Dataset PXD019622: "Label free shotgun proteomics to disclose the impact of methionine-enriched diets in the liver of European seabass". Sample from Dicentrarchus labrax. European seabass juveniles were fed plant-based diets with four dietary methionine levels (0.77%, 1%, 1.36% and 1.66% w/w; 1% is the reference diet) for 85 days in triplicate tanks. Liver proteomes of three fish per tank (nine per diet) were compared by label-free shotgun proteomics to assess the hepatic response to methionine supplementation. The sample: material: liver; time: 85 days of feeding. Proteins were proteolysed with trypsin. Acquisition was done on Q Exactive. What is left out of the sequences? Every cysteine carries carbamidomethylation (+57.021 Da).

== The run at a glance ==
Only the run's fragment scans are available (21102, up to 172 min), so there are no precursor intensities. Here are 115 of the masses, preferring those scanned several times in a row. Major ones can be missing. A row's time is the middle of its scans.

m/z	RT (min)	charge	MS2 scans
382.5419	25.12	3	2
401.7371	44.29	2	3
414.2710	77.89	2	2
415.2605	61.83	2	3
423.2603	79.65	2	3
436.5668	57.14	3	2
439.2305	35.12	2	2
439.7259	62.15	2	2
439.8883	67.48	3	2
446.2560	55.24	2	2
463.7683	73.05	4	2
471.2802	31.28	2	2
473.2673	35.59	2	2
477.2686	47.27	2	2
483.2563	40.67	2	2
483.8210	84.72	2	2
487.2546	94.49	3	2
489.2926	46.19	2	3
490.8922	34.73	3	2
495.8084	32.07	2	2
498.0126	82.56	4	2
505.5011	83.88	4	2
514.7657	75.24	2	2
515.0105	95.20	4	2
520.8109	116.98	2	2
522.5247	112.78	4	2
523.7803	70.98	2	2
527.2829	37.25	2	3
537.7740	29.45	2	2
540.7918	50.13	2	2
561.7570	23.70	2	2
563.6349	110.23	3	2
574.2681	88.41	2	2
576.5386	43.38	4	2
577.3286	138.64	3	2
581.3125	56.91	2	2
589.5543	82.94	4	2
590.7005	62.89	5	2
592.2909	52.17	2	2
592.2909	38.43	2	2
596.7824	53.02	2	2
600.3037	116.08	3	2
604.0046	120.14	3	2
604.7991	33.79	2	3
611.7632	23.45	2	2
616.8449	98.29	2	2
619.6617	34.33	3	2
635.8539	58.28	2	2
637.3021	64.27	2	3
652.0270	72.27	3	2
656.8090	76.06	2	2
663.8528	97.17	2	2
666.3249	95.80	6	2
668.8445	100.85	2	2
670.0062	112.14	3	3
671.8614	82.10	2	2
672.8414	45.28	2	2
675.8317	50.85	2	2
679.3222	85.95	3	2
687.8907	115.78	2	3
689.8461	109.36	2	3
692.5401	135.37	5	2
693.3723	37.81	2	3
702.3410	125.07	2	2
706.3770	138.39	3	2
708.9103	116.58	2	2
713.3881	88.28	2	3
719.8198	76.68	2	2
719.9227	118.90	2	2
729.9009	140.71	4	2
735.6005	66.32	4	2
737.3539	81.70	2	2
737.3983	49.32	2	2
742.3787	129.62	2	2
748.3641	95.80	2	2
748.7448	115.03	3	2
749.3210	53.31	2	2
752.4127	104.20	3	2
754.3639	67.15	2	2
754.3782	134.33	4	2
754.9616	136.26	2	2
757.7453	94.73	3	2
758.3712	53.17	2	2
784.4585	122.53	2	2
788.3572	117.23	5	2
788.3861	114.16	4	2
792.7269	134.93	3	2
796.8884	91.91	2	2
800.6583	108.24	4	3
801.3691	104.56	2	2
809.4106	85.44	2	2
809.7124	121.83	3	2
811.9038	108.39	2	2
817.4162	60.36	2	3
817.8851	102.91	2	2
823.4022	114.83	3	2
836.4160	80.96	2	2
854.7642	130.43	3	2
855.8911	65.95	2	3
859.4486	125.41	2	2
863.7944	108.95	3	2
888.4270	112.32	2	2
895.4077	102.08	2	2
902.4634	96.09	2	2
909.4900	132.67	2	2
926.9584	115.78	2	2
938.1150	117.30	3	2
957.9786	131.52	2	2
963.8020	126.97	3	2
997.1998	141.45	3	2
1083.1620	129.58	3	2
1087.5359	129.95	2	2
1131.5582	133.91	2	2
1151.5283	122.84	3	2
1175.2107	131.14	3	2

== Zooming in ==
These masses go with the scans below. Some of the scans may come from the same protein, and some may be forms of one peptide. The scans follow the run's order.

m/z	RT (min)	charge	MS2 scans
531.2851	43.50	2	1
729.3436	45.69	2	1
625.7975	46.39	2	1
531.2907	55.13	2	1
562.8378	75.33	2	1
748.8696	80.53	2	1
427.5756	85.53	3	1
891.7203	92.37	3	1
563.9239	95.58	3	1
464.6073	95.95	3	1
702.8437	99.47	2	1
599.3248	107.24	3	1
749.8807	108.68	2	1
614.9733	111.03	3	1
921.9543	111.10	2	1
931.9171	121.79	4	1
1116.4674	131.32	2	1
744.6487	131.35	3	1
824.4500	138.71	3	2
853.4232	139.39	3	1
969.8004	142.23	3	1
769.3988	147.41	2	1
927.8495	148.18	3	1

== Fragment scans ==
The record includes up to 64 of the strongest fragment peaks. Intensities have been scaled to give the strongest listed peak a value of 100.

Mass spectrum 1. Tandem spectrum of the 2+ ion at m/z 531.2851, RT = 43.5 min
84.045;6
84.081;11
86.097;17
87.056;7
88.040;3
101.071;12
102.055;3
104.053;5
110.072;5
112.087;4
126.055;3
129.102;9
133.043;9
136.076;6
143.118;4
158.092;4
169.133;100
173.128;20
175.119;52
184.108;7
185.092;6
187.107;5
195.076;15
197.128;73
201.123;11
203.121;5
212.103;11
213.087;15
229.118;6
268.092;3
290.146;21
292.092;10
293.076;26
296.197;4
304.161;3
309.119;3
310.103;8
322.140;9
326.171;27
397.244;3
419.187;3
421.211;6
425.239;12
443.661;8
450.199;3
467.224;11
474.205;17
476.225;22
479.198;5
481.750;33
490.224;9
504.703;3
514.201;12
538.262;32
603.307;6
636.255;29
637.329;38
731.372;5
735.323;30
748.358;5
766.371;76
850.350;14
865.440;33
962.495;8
Ion assignments: 175.119 is y1 +R | 304.161 is y2 +E | 467.224 is y3 +Y | 538.262 is y4 +A | 637.329 is y5 +V | 766.371 is y6 +E | 865.440 is y7 +V | 962.495 is y8 +P | 481.750 is y8(2+) | 197.128 is b2 +VP | 296.197 is b3 +V | 425.239 is b4 +E | 158.092 is y1-NH3 | 450.199 is y3-NH3 | 748.358 is y6-H2O | 169.133 is a2 | 397.244 is a4 | 201.123 is int VE-CO | 229.118 is int VE | 326.171 is int PVE | 84.045 is immonium E-H2O | 102.055 is immonium E | 112.087 is immonium R-NH3 | 136.076 is immonium Y
Peptide call: VPVEVAYER
Assignment confidence: firm, 99%
Protein: Epiplakin (A0A8P4G257)

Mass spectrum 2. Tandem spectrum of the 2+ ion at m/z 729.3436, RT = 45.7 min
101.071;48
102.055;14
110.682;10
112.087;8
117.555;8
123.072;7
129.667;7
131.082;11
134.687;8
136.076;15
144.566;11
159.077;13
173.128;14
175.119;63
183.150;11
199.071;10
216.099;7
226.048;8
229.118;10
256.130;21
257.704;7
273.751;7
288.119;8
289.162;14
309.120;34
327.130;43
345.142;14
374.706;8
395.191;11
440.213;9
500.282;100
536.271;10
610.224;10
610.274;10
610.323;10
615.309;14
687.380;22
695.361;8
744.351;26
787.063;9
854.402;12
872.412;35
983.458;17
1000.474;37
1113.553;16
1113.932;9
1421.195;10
Ion assignments: 175.119 is y1 +R | 500.282 is y4 +PID | 615.309 is y5 +D | 744.351 is y6 +E | 872.412 is y7 +Q | 1000.474 is y8 +Q | 1113.553 is y9 +L | 345.142 is b3 +ESQ | 854.402 is y7-H2O | 199.071 is b2-H2O | 327.130 is b3-H2O | 440.213 is b4-H2O | 102.055 is a1 | 216.099 is int SQ | 229.118 is int ID | 101.071 is immonium Q | 112.087 is immonium R-NH3
Peptide call: ESQLQQEDPIDR
Assignment confidence: firm, 99%
Protein: Rab-GAP TBC domain-containing protein (rabgap1l, A0A8C4HNZ1)

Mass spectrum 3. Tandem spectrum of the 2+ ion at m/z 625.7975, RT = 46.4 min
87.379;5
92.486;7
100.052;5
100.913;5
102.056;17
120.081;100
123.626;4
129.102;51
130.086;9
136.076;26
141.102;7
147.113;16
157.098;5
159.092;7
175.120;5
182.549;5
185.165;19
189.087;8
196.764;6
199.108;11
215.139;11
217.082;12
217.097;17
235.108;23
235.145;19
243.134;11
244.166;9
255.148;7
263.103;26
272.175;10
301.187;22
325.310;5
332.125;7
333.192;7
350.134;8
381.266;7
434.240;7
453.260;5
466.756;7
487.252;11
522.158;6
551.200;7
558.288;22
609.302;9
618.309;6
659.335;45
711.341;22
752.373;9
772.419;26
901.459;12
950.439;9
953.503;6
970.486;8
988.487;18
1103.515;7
Ion assignments: 147.113 is y1 +K | 244.166 is y2 +P | 301.187 is y3 +G | 487.252 is y5 +GE | 558.288 is y6 +A | 659.335 is y7 +T | 772.419 is y8 +L | 901.459 is y9 +E | 988.487 is y10 +S | 1103.515 is y11 +D | 263.103 is b2 +FD | 350.134 is b3 +S | 129.102 is y1-H2O | 130.086 is y1-NH3 | 970.486 is y10-H2O | 332.125 is b3-H2O | 235.108 is a2 | 189.087 is int SE-CO | 215.139 is int LT | 217.082 is int SE | 243.134 is int EL | 102.056 is immonium E | 120.081 is immonium F
Peptide call: FDSELTAGEGPK
Assignment confidence: firm, 99%
Protein: ERO1-like protein alpha (ero1a, A0A8C4HE41)

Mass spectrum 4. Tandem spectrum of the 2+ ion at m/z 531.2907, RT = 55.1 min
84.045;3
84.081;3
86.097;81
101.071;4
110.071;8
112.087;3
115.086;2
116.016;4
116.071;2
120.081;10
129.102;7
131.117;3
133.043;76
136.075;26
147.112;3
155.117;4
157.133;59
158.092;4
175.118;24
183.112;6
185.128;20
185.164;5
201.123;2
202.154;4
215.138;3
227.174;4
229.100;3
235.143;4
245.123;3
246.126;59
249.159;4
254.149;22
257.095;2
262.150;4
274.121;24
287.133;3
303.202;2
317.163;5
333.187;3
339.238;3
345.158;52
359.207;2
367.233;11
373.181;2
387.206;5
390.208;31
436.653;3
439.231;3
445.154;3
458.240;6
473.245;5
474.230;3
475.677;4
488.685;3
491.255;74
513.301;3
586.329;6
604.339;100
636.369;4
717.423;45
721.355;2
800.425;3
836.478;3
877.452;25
Ion assignments: 175.118 is y1 +R | 262.150 is y2 +S | 333.187 is y3 +A | 390.208 is y4 +G | 491.255 is y5 +T | 604.339 is y6 +I | 717.423 is y7 +I | 877.452 is y8 +C | 439.231 is y8(2+) | 185.128 is b2 +AL | 345.158 is b3 +C | 458.240 is b4 +I | 800.425 is b8 | 158.092 is y1-NH3 | 245.123 is y2-NH3 | 373.181 is y4-NH3 | 473.245 is y5-H2O | 474.230 is y5-NH3 | 586.329 is y6-H2O | 157.133 is a2 | 317.163 is a3 | 215.138 is int IT | 227.174 is int II | 246.126 is int LC-CO | 274.121 is int LC | 387.206 is int LCI | 86.097 is immonium L/I | 112.087 is immonium R-NH3 | 133.043 is immonium C(cam)
Peptide call: ALCIITGASR
Assignment confidence: firm, 99%
Protein: Sepiapterin reductase (A0A8C4FCE9)

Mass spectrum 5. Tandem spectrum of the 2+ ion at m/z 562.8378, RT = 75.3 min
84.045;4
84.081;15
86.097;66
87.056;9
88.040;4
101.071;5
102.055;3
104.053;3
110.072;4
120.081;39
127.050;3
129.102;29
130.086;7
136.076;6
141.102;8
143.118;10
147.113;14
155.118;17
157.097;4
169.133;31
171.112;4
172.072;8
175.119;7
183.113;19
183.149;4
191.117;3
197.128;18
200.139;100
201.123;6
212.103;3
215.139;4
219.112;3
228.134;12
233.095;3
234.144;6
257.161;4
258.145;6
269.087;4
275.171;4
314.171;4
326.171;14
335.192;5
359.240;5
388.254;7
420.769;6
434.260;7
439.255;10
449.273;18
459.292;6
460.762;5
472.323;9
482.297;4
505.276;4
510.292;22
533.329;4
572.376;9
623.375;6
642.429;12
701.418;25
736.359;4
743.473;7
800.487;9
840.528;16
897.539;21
Ion assignments: 147.113 is y1 +K | 275.171 is y2 +Q | 388.254 is y3 +I | 459.292 is y4 +A | 572.376 is y5 +L | 701.418 is y6 +E | 800.487 is y7 +V | 897.539 is y8 +P | 449.273 is y8(2+) | 228.134 is b2 +NI | 129.102 is y1-H2O | 130.086 is y1-NH3 | 257.161 is y2-H2O | 258.145 is y2-NH3 | 87.056 is a1 | 200.139 is a2 | 169.133 is int PV-CO | 197.128 is int PV | 314.171 is int ELA | 326.171 is int PVE | 439.255 is int IPVE | 510.292 is int PVELA | 623.375 is int PVELAI | 84.045 is immonium E-H2O | 84.081 is immonium K-NH3 | 86.097 is immonium L/I | 101.071 is immonium Q | 102.055 is immonium E
Peptide call: NIPVELAIQK
Assignment confidence: firm, 99%
Protein: Epiplakin (A0A8P4G257)
Likely also present: GNNPTGLLALR [z=2] - 172.072 is b2 | 175.119 is y1 | 359.240 is y3 | 472.323 is y4 | 642.429 is y6 | 743.473 is y7 | 840.528 is y8

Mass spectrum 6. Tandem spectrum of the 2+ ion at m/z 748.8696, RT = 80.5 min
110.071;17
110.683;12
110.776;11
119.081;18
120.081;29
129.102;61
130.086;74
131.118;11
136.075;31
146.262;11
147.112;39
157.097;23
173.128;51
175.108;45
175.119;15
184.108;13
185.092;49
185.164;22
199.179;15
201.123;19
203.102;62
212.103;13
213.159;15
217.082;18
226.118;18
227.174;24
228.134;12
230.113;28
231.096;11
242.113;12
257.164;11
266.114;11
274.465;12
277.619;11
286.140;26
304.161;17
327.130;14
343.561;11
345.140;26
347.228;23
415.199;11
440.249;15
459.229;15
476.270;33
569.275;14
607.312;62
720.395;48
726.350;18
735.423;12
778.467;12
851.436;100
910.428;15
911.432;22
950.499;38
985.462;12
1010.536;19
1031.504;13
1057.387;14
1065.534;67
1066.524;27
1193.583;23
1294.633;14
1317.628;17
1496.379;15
Ion assignments: 147.112 is y1 +K | 347.228 is y3 +TV | 476.270 is y4 +E | 607.312 is y5 +M | 720.395 is y6 +L | 851.436 is y7 +M | 950.499 is y8 +V | 1065.534 is y9 +D | 1193.583 is y10 +Q | 1294.633 is y11 +T | 203.102 is b2 +TT | 129.102 is y1-H2O | 130.086 is y1-NH3 | 185.092 is b2-H2O | 286.140 is b3-H2O | 175.108 is a2 | 173.128 is int TV-CO | 201.123 is int TV | 212.103 is int TQ-H2O | 230.113 is int TQ | 231.096 is int ET | 327.130 is int TQD-H2O | 345.140 is int TQD | 459.229 is int DVML
Peptide call: TTTQDVMLMETVK
Assignment confidence: firm, 99%
Protein: Epiplakin (A0A8P4G257)

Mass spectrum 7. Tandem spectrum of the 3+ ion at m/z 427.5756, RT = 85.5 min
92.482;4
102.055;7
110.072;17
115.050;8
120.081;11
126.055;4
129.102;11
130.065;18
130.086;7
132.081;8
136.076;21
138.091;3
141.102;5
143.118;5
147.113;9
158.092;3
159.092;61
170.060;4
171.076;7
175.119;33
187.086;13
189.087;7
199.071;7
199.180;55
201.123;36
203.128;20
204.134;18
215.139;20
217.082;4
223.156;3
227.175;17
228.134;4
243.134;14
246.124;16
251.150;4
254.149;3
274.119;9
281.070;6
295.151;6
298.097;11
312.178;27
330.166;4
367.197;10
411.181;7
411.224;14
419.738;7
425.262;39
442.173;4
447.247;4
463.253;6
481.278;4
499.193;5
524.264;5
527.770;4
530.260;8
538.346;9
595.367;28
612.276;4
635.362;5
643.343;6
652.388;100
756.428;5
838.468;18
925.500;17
Ion assignments: 175.119 is y1 +R | 312.178 is y2 +H | 425.262 is y3 +L | 538.346 is y4 +I | 595.367 is y5 +G | 652.388 is y6 +G | 838.468 is y7 +W | 419.738 is y7(2+) | 925.500 is y8 +S | 463.253 is y8(2+) | 527.770 is y9(2+) +E | 227.175 is b2 +IL | 158.092 is y1-NH3 | 295.151 is y2-NH3 | 635.362 is y6-NH3 | 411.224 is y7-NH3(2+) | 199.180 is a2 | 115.050 is int GG | 189.087 is int ES-CO | 199.071 is int ES-H2O | 215.139 is int LE-CO | 217.082 is int ES | 223.156 is int LH-CO | 228.134 is int GGI | 243.134 is int LE | 246.124 is int SW-CO | 251.150 is int LH | 274.119 is int SW | 330.166 is int LES | 102.055 is immonium E | 110.072 is immonium H | 159.092 is immonium W
Peptide call: ILESWGGILHR
Assignment confidence: firm, 99%
Protein: Rab-GAP TBC domain-containing protein (rabgap1l, A0A8C4HNZ1)

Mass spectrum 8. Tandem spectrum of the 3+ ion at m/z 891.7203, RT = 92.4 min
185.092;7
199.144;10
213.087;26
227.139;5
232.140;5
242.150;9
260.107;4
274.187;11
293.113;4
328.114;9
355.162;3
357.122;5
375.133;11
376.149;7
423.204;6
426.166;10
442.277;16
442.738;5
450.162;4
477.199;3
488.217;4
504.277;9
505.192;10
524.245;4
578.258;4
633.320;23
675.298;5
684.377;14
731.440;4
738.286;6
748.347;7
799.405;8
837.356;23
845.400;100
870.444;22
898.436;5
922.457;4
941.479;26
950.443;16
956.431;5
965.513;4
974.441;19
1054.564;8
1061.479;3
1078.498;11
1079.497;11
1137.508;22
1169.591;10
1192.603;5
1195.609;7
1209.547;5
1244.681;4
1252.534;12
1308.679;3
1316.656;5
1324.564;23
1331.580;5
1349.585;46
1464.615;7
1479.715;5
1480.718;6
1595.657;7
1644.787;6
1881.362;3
Ion assignments: 274.187 is y2 +VR | 504.277 is y4 +TE | 633.320 is y5 +E | 748.347 is y6 +D | 845.400 is y7 +P | 423.204 is y7(2+) | 974.441 is y8 +E | 1137.508 is y9 +Y | 1252.534 is y10 +D | 1349.585 is y11 +P | 675.298 is y11(2+) | 1464.615 is y12 +D | 1595.657 is y13 +M | 578.258 is b5 | 738.286 is b6 +C | 837.356 is b7 +V | 950.443 is b8 +L | 1078.498 is b9 +Q | 1209.547 is b10 +M | 1324.564 is b11 +D | 956.431 is y8-H2O | 1331.580 is y11-H2O | 1061.479 is b9-NH3 | 185.092 is int DP-CO | 213.087 is int DP | 242.150 is int LQ | 260.107 is int CV | 293.113 is int YE | 328.114 is int DPD | 375.133 is int QMD | 376.149 is int PDY | 450.162 is int N[Deamidated]GNY | 488.217 is int LQMD | 505.192 is int PDYE | 1079.497 is b9 M+1
Peptide call: KN[Deamidated]GNYCVLQMDPDYEPDETEVR
Assignment confidence: good, 85%
Other contenders: KNGN[Deamidated]YCVLQMDPDYEPDETEVR (speculative, 15%)
Protein: Bifunctional purine biosynthesis protein ATIC (atic, A0A8C4HZM3)

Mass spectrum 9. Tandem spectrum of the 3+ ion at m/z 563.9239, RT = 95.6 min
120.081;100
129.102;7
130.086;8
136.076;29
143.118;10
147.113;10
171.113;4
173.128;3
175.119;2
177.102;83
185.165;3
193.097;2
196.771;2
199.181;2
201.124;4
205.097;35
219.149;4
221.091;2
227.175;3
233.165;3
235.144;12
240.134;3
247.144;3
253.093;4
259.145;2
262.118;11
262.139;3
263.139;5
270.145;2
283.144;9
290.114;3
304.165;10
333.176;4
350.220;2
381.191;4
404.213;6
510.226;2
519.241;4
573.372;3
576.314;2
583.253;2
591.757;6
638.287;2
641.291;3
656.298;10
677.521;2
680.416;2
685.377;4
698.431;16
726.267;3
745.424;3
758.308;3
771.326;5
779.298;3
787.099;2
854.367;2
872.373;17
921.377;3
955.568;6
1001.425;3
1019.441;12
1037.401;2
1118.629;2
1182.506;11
Ion assignments: 147.113 is y1 +K | 262.139 is y2 +D | 333.176 is y3 +A | 404.213 is y4 +A | 519.241 is y5 +D | 656.298 is y6 +H | 771.326 is y7 +D | 872.373 is y8 +T | 1019.441 is y9 +F | 510.226 is y9(2+) | 1182.506 is y10 +Y | 591.757 is y10(2+) | 641.291 is y11(2+) +V | 205.097 is b2 +GF | 262.118 is b3 +G | 129.102 is y1-H2O | 130.086 is y1-NH3 | 638.287 is y6-H2O | 854.367 is y8-H2O | 1001.425 is y9-H2O | 177.102 is a2 | 219.149 is int FV-CO | 235.144 is int VY-CO | 247.144 is int FV | 253.093 is int DH | 263.139 is int VY | 304.165 is int GFV | 120.081 is immonium F | 136.076 is immonium Y
Peptide call: GFGFVYFTDHDAADK
Assignment confidence: firm, 99%
Protein: RRM domain-containing protein (A0A8C4DCM2)

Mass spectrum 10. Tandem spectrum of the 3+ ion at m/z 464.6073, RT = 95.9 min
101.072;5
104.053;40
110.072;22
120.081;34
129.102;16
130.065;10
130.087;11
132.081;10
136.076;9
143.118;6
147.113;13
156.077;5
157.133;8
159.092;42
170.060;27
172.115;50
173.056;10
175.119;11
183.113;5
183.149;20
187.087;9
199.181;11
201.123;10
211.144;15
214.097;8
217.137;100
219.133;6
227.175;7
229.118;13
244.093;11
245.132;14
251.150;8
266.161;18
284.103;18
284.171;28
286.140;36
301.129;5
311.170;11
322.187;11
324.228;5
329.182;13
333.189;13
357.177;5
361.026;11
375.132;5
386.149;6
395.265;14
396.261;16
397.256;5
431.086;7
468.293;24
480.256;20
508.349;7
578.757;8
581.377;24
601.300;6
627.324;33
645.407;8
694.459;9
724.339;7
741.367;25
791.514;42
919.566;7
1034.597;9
Ion assignments: 147.113 is y1 +K | 284.171 is y2 +H | 397.256 is y3 +I | 468.293 is y4 +A | 581.377 is y5 +I | 694.459 is y6 +L | 791.514 is y7 +P | 396.261 is y7(2+) | 919.566 is y9 +GA | 1034.597 is y10 +D | 245.132 is b2 +MI | 601.300 is b6 | 129.102 is y1-H2O | 130.087 is y1-NH3 | 266.161 is y2-H2O | 217.137 is a2 | 244.093 is int DGA | 286.140 is int LDG | 322.187 is int AIH | 324.228 is int PLI | 357.177 is int LDGA | 395.265 is int APLI | 508.349 is int PLIAI | 645.407 is int PLIAIH | 104.053 is immonium M | 110.072 is immonium H
Peptide call: MILDGAPLIAIHK
Assignment confidence: firm, 99%
Protein: Haloacid dehalogenase-like hydrolase domain-containing protein 2 (hdhd2, A0A8C4FAU2)
Likely also present: WNFFGTR [z=2] - 175.119 is y1 | 301.129 is b2 | 333.189 is y3 | 480.256 is y4 | 627.324 is y5 | 741.367 is y6

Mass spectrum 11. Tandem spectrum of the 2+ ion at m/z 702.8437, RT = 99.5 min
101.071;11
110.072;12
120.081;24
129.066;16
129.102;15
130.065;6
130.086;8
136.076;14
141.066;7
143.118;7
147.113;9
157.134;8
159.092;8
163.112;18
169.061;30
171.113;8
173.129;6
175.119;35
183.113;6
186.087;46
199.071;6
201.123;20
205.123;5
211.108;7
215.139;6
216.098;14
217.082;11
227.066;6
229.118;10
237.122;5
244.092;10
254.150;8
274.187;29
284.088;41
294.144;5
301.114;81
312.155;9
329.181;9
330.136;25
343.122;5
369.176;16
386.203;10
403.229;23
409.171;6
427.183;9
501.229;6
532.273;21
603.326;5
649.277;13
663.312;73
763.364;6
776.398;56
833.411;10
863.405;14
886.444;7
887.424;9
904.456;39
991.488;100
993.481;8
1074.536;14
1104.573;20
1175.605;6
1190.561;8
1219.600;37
Ion assignments: 175.119 is y1 +R | 274.187 is y2 +V | 403.229 is y3 +E | 532.273 is y4 +E | 663.312 is y5 +M | 776.398 is y6 +I | 904.456 is y7 +Q | 991.488 is y8 +S | 1104.573 is y9 +L | 1219.600 is y10 +D | 186.087 is b2 +GQ | 301.114 is b3 +D | 501.229 is b5 +LS | 386.203 is y3-NH3 | 886.444 is y7-H2O | 887.424 is y7-NH3 | 169.061 is b2-NH3 | 284.088 is b3-NH3 | 173.129 is int LS-CO | 183.113 is int LS-H2O | 201.123 is int LS | 216.098 is int SQ | 229.118 is int DL | 244.092 is int QD | 329.181 is int LSQ | 101.071 is immonium Q
Peptide call: GQDLSQIMEEVR
Assignment confidence: firm, 99%
Protein: Keratin 18b (LOC127372203, A0A8C4E1D4) (or a close relative)

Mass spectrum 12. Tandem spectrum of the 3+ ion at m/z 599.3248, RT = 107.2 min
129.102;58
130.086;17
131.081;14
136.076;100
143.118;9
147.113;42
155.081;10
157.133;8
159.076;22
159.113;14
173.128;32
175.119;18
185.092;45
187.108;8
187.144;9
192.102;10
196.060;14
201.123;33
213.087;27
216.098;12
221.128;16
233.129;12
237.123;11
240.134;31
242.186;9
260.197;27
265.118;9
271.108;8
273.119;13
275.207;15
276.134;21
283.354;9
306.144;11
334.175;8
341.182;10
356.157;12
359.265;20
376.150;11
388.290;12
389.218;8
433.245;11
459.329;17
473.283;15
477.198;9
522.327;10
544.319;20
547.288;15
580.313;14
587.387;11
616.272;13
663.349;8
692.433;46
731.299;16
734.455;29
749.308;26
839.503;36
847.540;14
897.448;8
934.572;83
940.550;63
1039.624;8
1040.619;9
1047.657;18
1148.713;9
Ion assignments: 147.113 is y1 +K | 275.207 is y2 +K | 388.290 is y3 +L | 459.329 is y4 +A | 587.387 is y5 +Q | 734.455 is y6 +F | 847.540 is y7 +L | 934.572 is y8 +S | 1047.657 is y9 +I | 1148.713 is y10 +T | 213.087 is b2 +DP | 376.150 is b3 +Y | 477.198 is b4 +T | 749.308 is b7 +GNT | 129.102 is y1-H2O | 130.086 is y1-NH3 | 731.299 is b7-H2O | 185.092 is a2 | 273.119 is int TGN | 389.218 is int LFQ | 136.076 is immonium Y
Peptide call: DPYTGNTISLFQALKK
Assignment confidence: firm, 99%
Protein: Epiplakin (A0A8P4G257)

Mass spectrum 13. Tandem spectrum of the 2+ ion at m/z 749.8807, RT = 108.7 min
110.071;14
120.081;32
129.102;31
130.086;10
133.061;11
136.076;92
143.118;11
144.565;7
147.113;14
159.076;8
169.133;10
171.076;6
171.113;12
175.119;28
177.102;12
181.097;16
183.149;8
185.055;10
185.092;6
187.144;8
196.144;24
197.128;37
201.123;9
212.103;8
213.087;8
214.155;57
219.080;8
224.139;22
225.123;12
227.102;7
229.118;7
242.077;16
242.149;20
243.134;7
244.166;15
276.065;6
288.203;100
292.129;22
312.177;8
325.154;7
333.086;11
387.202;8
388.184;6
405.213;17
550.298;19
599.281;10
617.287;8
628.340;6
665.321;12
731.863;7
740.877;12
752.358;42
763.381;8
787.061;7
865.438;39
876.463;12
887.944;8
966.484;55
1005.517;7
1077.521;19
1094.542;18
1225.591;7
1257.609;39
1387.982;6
Ion assignments: 175.119 is y1 +R | 288.203 is y2 +I | 550.298 is y4 +FD | 665.321 is y5 +D | 752.358 is y6 +S | 865.438 is y7 +L | 966.484 is y8 +T | 1094.542 is y9 +Q | 1257.609 is y10 +Y | 242.149 is b2 +QL | 405.213 is b3 +Y | 1077.521 is y9-NH3 | 224.139 is b2-H2O | 225.123 is b2-NH3 | 387.202 is b3-H2O | 388.184 is b3-NH3 | 617.287 is b5-NH3 | 214.155 is a2 | 740.877 is prec-H2O(2+) | 201.123 is int LS | 229.118 is int DI | 292.129 is int YQ | 120.081 is immonium F | 136.076 is immonium Y
Peptide call: QLYQTLSDFDIR
Assignment confidence: firm, 99%
Protein: non-specific serine/threonine protein kinase (LOC127366556, A0A8P4GED5)
Likely also present: DCGYEISMGLMPK [z=2] - 147.113 is y1 | 244.166 is y2 | 276.065 is b2 | 333.086 is b3 | 763.381 is y7 | 876.463 is y8 | 1225.591 is y11

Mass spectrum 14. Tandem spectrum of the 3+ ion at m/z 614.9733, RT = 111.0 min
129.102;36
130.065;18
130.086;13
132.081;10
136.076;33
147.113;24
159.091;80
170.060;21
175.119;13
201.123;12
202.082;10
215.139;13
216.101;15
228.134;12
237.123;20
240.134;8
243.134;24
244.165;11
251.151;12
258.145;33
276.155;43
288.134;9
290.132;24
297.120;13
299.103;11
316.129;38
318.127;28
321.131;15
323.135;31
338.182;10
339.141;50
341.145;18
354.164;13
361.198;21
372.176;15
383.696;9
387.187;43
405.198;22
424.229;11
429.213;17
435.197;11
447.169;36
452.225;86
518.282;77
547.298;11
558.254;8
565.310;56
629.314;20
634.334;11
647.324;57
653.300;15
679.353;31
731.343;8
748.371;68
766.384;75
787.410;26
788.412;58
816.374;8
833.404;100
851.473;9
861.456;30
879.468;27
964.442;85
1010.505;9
Ion assignments: 147.113 is y1 +K | 276.155 is y2 +E | 405.198 is y3 +E | 518.282 is y4 +L | 647.324 is y5 +E | 833.404 is y6 +W | 964.442 is y7 +M | 202.082 is b2 +NS | 339.141 is b3 +H | 452.225 is b4 +L | 565.310 is b5 +I | 679.353 is b6 +N | 766.384 is b7 +S | 383.696 is b7(2+) | 879.468 is b8 +L | 1010.505 is b9 +M | 129.102 is y1-H2O | 130.086 is y1-NH3 | 258.145 is y2-H2O | 387.187 is y3-H2O | 629.314 is y5-H2O | 816.374 is y6-NH3 | 321.131 is b3-H2O | 435.197 is b4-NH3 | 547.298 is b5-H2O | 748.371 is b7-H2O | 861.456 is b8-H2O | 424.229 is a4 | 851.473 is a8 | 201.123 is int SL | 215.139 is int EL-CO | 228.134 is int IN | 243.134 is int EL | 251.151 is int HL | 288.134 is int WE-CO | 290.132 is int MW-CO | 316.129 is int WE | 318.127 is int MW | 338.182 is int SHL | 354.164 is int ELE-H2O | 372.176 is int ELE | 429.213 is int WEL | 447.169 is int MWE | 558.254 is int WELE | 159.091 is immonium W
Peptide call: NSHLINSLMWELEEK
Assignment confidence: firm, 99%
Protein: Eukaryotic translation initiation factor 3 subunit H (EIF3H, A0A8C4I728)

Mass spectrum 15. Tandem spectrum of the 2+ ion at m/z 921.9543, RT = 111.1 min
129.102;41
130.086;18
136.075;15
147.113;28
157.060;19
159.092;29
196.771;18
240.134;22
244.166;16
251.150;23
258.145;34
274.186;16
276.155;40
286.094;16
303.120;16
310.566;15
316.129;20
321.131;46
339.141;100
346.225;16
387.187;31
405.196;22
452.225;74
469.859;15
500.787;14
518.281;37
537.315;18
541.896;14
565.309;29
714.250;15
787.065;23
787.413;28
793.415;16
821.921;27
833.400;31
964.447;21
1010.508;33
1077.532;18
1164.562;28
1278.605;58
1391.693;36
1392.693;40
The same neutral mass as scan 14, in a different charge state and at about the same time. Shared peaks include scan 14's b5, b9, y1, y2, y3, y4, y6 and y7.
Ion assignments: 147.113 is y1 +K | 276.155 is y2 +E | 405.196 is y3 +E | 518.281 is y4 +L | 833.400 is y6 +WE | 964.447 is y7 +M | 1077.532 is y8 +L | 1164.562 is y9 +S | 1278.605 is y10 +N | 1391.693 is y11 +I | 339.141 is b3 +NSH | 452.225 is b4 +L | 565.309 is b5 +I | 1010.508 is b9 | 129.102 is y1-H2O | 130.086 is y1-NH3 | 258.145 is y2-H2O | 387.187 is y3-H2O | 321.131 is b3-H2O | 537.315 is a5 | 251.150 is int HL | 316.129 is int WE | 159.092 is immonium W | 1392.693 is y11 M+1
Peptide call: NSHLINSLMWELEEK
Assignment confidence: firm, 99%
Protein: Eukaryotic translation initiation factor 3 subunit H (EIF3H, A0A8C4I728)

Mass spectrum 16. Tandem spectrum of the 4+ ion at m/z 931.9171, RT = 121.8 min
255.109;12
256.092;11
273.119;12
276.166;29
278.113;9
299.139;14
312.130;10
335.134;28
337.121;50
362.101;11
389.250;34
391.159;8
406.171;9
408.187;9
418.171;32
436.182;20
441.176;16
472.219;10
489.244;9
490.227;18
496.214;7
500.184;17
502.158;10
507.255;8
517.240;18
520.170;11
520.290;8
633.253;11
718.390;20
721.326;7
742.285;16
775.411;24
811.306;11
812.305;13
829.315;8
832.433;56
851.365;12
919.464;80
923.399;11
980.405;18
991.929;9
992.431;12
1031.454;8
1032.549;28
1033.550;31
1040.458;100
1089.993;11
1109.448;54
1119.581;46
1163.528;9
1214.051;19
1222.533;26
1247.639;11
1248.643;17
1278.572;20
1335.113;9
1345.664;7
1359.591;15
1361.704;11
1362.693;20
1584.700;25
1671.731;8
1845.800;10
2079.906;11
Ion assignments: nothing assigned
Peptide call: unknown
Several fragments fit a peptide of similar m/z: YGNTVDMDSALETFVPHSSSPQHIEECCGWLR [z=4] - 335.134 is b3 | 436.182 is b4 | 851.365 is y6 | 980.405 is y7 | 1109.448 is y8 | 1222.533 is y9 | 1359.591 is y10 | 1584.700 is y12 | 1671.731 is y13 | 1845.800 is y15 | 2079.906 is y17

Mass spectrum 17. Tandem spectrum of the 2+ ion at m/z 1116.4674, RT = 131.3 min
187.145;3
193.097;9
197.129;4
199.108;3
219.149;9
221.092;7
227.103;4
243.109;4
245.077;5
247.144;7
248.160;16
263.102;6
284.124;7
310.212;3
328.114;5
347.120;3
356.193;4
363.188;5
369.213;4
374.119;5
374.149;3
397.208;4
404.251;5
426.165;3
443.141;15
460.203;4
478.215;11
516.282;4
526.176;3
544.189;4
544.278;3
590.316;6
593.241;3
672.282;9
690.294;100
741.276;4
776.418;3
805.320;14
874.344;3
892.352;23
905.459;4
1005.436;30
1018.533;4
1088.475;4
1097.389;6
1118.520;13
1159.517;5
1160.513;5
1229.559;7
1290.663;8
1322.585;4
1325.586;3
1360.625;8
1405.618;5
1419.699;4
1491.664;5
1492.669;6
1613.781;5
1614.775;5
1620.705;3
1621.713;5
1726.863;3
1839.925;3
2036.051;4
Ion assignments: 248.160 is y2 +TK | 363.188 is y3 +D | 478.215 is y4 +D | 593.241 is y5 +D | 690.294 is y6 +P | 805.320 is y7 +D | 892.352 is y8 +S | 1005.436 is y9 +L | 1118.520 is y10 +I | 1360.625 is y12 +NQ | 1491.664 is y13 +M | 1620.705 is y14 +E | 221.092 is b2 +GY | 741.276 is b6 | 460.203 is y4-H2O | 672.282 is y6-H2O | 874.344 is y8-H2O | 1229.559 is y11-NH3 | 1097.389 is b9-NH3 | 193.097 is a2 | 243.109 is int NQ | 245.077 is int DE | 263.102 is int FD | 328.114 is int DPD | 356.193 is int NQI | 374.119 is int DEE | 374.149 is int MNQ | 426.165 is int YFD | 443.141 is int DPDD | 544.189 is int PDDDT | 1492.669 is y13 M+1 | 1621.713 is y14 M+1
Peptide call: GYFDEEMNQILSDPDDDTK
Assignment confidence: firm, 99%
Protein: Epiplakin (A0A8P4G257)

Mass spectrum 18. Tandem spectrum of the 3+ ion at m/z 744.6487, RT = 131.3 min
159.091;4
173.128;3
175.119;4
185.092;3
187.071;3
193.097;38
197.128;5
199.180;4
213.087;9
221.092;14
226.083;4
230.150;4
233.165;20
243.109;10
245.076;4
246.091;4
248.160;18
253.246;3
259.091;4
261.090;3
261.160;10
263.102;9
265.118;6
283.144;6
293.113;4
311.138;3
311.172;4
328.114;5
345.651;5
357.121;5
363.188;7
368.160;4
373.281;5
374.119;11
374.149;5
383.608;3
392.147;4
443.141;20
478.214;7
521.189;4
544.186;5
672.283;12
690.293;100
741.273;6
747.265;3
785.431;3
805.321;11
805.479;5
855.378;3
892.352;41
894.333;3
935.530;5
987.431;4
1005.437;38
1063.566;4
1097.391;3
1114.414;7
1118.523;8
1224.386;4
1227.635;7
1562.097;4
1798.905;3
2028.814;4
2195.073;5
Same neutral mass as scan 17, in a different charge state and at about the same time. The peaks in common include that scan's y2, y3, y4, y6, y7, y8, y9 and y10.
Ion assignments: 248.160 is y2 +TK | 363.188 is y3 +D | 478.214 is y4 +D | 690.293 is y6 +PD | 345.651 is y6(2+) | 805.321 is y7 +D | 892.352 is y8 +S | 1005.437 is y9 +L | 1118.523 is y10 +I | 221.092 is b2 +GY | 368.160 is b3 +F | 741.273 is b6 +DEE | 1114.414 is b9 +MNQ | 230.150 is y2-H2O | 672.283 is y6-H2O | 987.431 is y9-H2O | 1097.391 is b9-NH3 | 193.097 is a2 | 185.092 is int DP-CO | 213.087 is int DP | 243.109 is int NQ | 245.076 is int DE | 246.091 is int MN | 259.091 is int EE | 261.090 is int EM | 263.102 is int FD | 283.144 is int YF-CO | 311.138 is int YF | 328.114 is int DPD | 374.119 is int DEE | 374.149 is int MNQ | 392.147 is int FDE | 443.141 is int DPDD | 521.189 is int FDEE | 544.186 is int PDDDT
Peptide call: GYFDEEMNQILSDPDDDTK
Assignment confidence: firm, 99%
Protein: Epiplakin (A0A8P4G257)

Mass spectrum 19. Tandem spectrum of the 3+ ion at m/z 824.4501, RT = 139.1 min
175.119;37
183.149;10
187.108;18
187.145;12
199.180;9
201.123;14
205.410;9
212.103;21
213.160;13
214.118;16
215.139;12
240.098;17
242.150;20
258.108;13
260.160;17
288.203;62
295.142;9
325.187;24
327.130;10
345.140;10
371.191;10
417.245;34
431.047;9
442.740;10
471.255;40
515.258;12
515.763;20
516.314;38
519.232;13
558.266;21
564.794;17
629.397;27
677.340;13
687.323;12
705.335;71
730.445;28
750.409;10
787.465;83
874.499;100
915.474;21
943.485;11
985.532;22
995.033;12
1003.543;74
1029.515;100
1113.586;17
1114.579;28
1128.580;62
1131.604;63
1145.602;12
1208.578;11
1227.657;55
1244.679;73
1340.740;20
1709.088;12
Ion assignments: 175.119 is y1 +R | 288.203 is y2 +I | 417.245 is y3 +E | 516.314 is y4 +V | 629.397 is y5 +L | 730.445 is y6 +T | 787.465 is y7 +G | 874.499 is y8 +S | 1003.543 is y9 +E | 1131.604 is y10 +Q | 1244.679 is y11 +I | 187.108 is b2 +SV | 558.266 is b5 +YAH | 705.335 is b6 +F | 915.474 is b8 +PI | 1029.515 is b9 +N | 515.258 is b9(2+) | 1128.580 is b10 +V | 564.794 is b10(2+) | 1227.657 is b11 +V | 1340.740 is b12 +I | 985.532 is y9-H2O | 1113.586 is y10-H2O | 1114.579 is y10-NH3 | 687.323 is b6-H2O | 677.340 is a6 | 187.145 is int TL-CO | 213.160 is int VI | 214.118 is int NV | 215.139 is int TL | 240.098 is int QE-H2O | 242.150 is int IQ | 258.108 is int QE | 325.187 is int PIN | 327.130 is int QES-H2O | 345.140 is int QES | 371.191 is int IQE | 519.232 is int YAHF
Peptide call: SVYAHFPINVVIQESGTLVEIR
Assignment confidence: firm, 99%
Protein: Large ribosomal subunit protein uL6 (rpl9, A0A8C4IW25)

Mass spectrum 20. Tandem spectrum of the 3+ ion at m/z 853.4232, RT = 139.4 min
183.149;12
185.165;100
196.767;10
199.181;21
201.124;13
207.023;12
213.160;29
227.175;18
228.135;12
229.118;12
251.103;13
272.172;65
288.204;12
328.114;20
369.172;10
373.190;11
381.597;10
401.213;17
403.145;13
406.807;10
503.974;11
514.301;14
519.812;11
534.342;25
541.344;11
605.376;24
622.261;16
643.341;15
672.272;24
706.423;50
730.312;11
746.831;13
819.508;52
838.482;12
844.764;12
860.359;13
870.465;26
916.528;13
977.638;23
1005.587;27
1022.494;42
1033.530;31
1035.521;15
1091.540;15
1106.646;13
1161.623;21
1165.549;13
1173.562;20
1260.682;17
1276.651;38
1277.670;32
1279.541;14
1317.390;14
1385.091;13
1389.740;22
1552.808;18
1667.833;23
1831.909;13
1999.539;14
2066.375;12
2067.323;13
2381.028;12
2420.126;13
Ion assignments: 272.172 is y2 +PR | 401.213 is y3 +E | 514.301 is y4 +L | 643.341 is y5 +E | 870.465 is y7 +NI | 1033.530 is y8 +Y | 1161.623 is y9 +K | 1276.651 is y10 +D | 1389.740 is y11 +I | 1552.808 is y12 +Y | 1667.833 is y13 +D | 1173.562 is y19(2+) | 213.160 is b2 +VL | 185.165 is a2 | 403.145 is int GTED
Peptide call: VLGTEDLYDYIDKYNIELEPR
Assignment confidence: firm, 99%
Protein: a variant or close relative of non-specific serine/threonine protein kinase (LOC127366556, A0A8P4GED5)

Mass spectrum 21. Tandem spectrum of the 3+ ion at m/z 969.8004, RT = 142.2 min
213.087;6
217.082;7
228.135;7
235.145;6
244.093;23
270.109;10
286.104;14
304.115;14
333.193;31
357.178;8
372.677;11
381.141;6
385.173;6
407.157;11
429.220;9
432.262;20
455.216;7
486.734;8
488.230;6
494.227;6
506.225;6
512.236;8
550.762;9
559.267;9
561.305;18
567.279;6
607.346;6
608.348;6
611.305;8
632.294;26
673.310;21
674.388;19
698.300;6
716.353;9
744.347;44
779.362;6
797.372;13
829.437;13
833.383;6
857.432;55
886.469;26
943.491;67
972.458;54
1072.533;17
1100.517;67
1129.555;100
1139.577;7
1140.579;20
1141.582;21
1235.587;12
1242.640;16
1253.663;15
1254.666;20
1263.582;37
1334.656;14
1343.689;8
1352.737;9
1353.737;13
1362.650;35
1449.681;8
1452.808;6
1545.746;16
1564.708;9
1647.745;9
Ion assignments: 333.193 is y2 +WK | 432.262 is y3 +V | 561.305 is y4 +E | 674.388 is y5 +L | 886.469 is y7 +PD | 943.491 is y8 +G | 1072.533 is y9 +E | 1129.555 is y10 +G | 1242.640 is y11 +I | 1343.689 is y12 +T | 1545.746 is y14 +SD | 488.230 is b4 | 559.267 is b5 +A | 673.310 is b6 +N | 744.347 is b7 +A | 372.677 is b7(2+) | 857.432 is b8 +I | 429.220 is b8(2+) | 972.458 is b9 +D | 486.734 is b9(2+) | 1100.517 is b10 +Q | 550.762 is b10(2+) | 1263.582 is b11 +Y | 632.294 is b11(2+) | 1362.650 is b12 +V | 1449.681 is b13 +S | 1564.708 is b14 +D | 833.383 is b15(2+) +T | 1647.745 is b15-H2O | 716.353 is a7 | 829.437 is a8 | 1235.587 is a11 | 1334.656 is a12 | 213.087 is int PD | 217.082 is int DT | 244.093 is int DQ | 270.109 is int GPD | 286.104 is int SDT-H2O | 304.115 is int SDT | 357.178 is int IDQ | 407.157 is int DQY | 455.216 is int PDLE | 506.225 is int DQYV
Peptide call: RAEMANAIDQYVSDTIGEGPDLEVWK
Assignment confidence: firm, 99%
Protein: Bifunctional purine biosynthesis protein ATIC (atic, A0A8C4HZM3)

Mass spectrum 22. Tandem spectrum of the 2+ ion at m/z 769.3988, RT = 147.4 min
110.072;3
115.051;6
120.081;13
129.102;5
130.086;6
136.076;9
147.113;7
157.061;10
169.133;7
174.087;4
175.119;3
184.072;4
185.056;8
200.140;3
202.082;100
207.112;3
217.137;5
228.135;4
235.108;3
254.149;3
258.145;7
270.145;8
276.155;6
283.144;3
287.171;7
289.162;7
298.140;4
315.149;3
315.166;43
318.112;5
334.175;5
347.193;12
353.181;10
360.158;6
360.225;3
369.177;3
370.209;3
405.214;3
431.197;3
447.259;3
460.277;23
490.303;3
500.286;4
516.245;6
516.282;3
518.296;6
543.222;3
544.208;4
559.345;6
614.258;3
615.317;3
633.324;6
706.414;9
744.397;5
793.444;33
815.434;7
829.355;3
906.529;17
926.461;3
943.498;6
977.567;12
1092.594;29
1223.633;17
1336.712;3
Ion assignments: 147.113 is y1 +K | 276.155 is y2 +E | 347.193 is y3 +A | 460.277 is y4 +L | 559.345 is y5 +V | 706.414 is y6 +F | 793.444 is y7 +S | 906.529 is y8 +I | 977.567 is y9 +A | 1092.594 is y10 +D | 1223.633 is y11 +M | 1336.712 is y12 +L | 202.082 is b2 +SN | 315.166 is b3 +L | 129.102 is y1-H2O | 130.086 is y1-NH3 | 258.145 is y2-H2O | 184.072 is b2-H2O | 185.056 is b2-NH3 | 298.140 is b3-NH3 | 543.222 is b5-H2O | 544.208 is b5-NH3 | 614.258 is b6-H2O | 174.087 is a2 | 287.171 is a3 | 200.140 is int NL-CO | 207.112 is int SF-CO | 228.135 is int NL | 235.108 is int SF | 318.112 is int MDA | 334.175 is int SFV | 360.158 is int LMD | 360.225 is int FVL | 431.197 is int LMDA | 447.259 is int ISFV | 120.081 is immonium F
Peptide call: SNLMDAISFVLAEK
Assignment confidence: firm, 99%
Protein: Structural maintenance of chromosomes protein (A0A8C4HSG1)

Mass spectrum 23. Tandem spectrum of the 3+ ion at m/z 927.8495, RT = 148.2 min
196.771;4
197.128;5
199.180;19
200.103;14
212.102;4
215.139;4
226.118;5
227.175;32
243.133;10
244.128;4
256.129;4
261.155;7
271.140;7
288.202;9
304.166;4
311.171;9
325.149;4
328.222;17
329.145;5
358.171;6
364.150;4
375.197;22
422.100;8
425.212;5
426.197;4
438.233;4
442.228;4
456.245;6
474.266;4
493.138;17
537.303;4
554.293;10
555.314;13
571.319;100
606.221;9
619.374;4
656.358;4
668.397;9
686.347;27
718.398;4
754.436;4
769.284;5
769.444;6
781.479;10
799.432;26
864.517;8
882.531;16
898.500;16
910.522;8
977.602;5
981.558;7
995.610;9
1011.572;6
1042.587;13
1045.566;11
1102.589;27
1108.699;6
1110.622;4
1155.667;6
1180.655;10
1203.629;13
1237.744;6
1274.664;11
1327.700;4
Ion assignments: 261.155 is y2 +NK | 375.197 is y3 +N | 474.266 is y4 +V | 571.319 is y5 +P | 686.347 is y6 +D | 799.432 is y7 +I | 898.500 is y8 +V | 1045.566 is y9 +F | 1102.589 is y10 +G | 1203.629 is y11 +T | 1274.664 is y12 +A | 227.175 is b2 +LL | 328.222 is b3 +T | 882.531 is b9 | 995.610 is b10 +L | 1108.699 is b11 +L | 1237.744 is b12 +E | 244.128 is y2-NH3 | 358.171 is y3-NH3 | 554.293 is y5-NH3 | 1327.700 is y13-H2O | 864.517 is b9-H2O | 977.602 is b10-H2O | 199.180 is a2 | 197.128 is int PV | 200.103 is int AQ | 215.139 is int LT | 243.133 is int LE | 256.129 is int TPG | 271.140 is int AQA | 304.166 is int GFV | 311.171 is int PVN | 329.145 is int EAQ | 425.212 is int PVNN | 426.197 is int DPVN | 442.228 is int LEAQ | 456.245 is int PGTSL | 555.314 is int PGTSLV
Peptide call: LLTPGTSLVLLEAQAATGFVIDPVNNK
Assignment confidence: firm, 98%
Protein: Epiplakin (A0A8P4G257)

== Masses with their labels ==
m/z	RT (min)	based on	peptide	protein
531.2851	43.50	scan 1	VPVEVAYER	Epiplakin (A0A8P4G257)
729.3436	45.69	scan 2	ESQLQQEDPIDR	rabgap1l
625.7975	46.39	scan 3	FDSELTAGEGPK	ero1a
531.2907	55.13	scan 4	ALCIITGASR	Sepiapterin reductase (A0A8C4FCE9)
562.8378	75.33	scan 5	NIPVELAIQK	Epiplakin (A0A8P4G257)
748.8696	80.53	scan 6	TTTQDVMLMETVK	Epiplakin (A0A8P4G257)
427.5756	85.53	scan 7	ILESWGGILHR	rabgap1l
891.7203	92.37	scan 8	KN[Deamidated]GNYCVLQMDPDYEPDETEVR (site uncertain)	atic
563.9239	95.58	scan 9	GFGFVYFTDHDAADK	RRM domain-containing protein (A0A8C4DCM2)
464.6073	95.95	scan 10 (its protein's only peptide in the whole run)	MILDGAPLIAIHK	hdhd2 (rests on one peptide)
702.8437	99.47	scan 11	GQDLSQIMEEVR	Keratin 18b (A0A8C4E1D4) (or a close relative)
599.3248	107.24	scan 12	DPYTGNTISLFQALKK	Epiplakin (A0A8P4G257)
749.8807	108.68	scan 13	QLYQTLSDFDIR	non-specific serine/threonine protein kinase (A0A8P4GED5)
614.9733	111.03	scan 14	NSHLINSLMWELEEK	EIF3H
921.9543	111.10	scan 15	NSHLINSLMWELEEK	EIF3H
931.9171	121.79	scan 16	unlabelled	-
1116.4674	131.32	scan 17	GYFDEEMNQILSDPDDDTK	Epiplakin (A0A8P4G257)
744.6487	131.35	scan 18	GYFDEEMNQILSDPDDDTK	Epiplakin (A0A8P4G257)
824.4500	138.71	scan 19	SVYAHFPINVVIQESGTLVEIR	rpl9
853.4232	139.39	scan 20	VLGTEDLYDYIDKYNIELEPR	a variant or close relative of non-specific serine/threonine protein kinase (A0A8P4GED5)
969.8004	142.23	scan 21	RAEMANAIDQYVSDTIGEGPDLEVWK	atic
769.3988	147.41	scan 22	SNLMDAISFVLAEK	Structural maintenance of chromosomes protein (A0A8C4HSG1)
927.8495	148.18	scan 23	LLTPGTSLVLLEAQAATGFVIDPVNNK	Epiplakin (A0A8P4G257)

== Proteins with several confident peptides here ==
- Scans 1, 5, 6, 12, 17, 18 and 23: 6 peptides of Epiplakin (A0A8P4G257). These scans cover residues 142-151, 235-247, 1714-1740, 1827-1845, 1969-1977 and 2597-2612 of its 3775 residues.
- Scans 2 and 7: 2 peptides of Rab-GAP TBC domain-containing protein (rabgap1l, A0A8C4HNZ1). These scans cover residues 475-485 and 764-775 of its 1019 residues.
- Scans 8 and 21: 2 peptides of Bifunctional purine biosynthesis protein ATIC (atic, A0A8C4HZM3). These scans cover residues 362-383 and 487-512 of its 595 residues.
- Scans 13 and 20: 2 peptides of non-specific serine/threonine protein kinase (LOC127366556, A0A8P4GED5) or of its close relatives.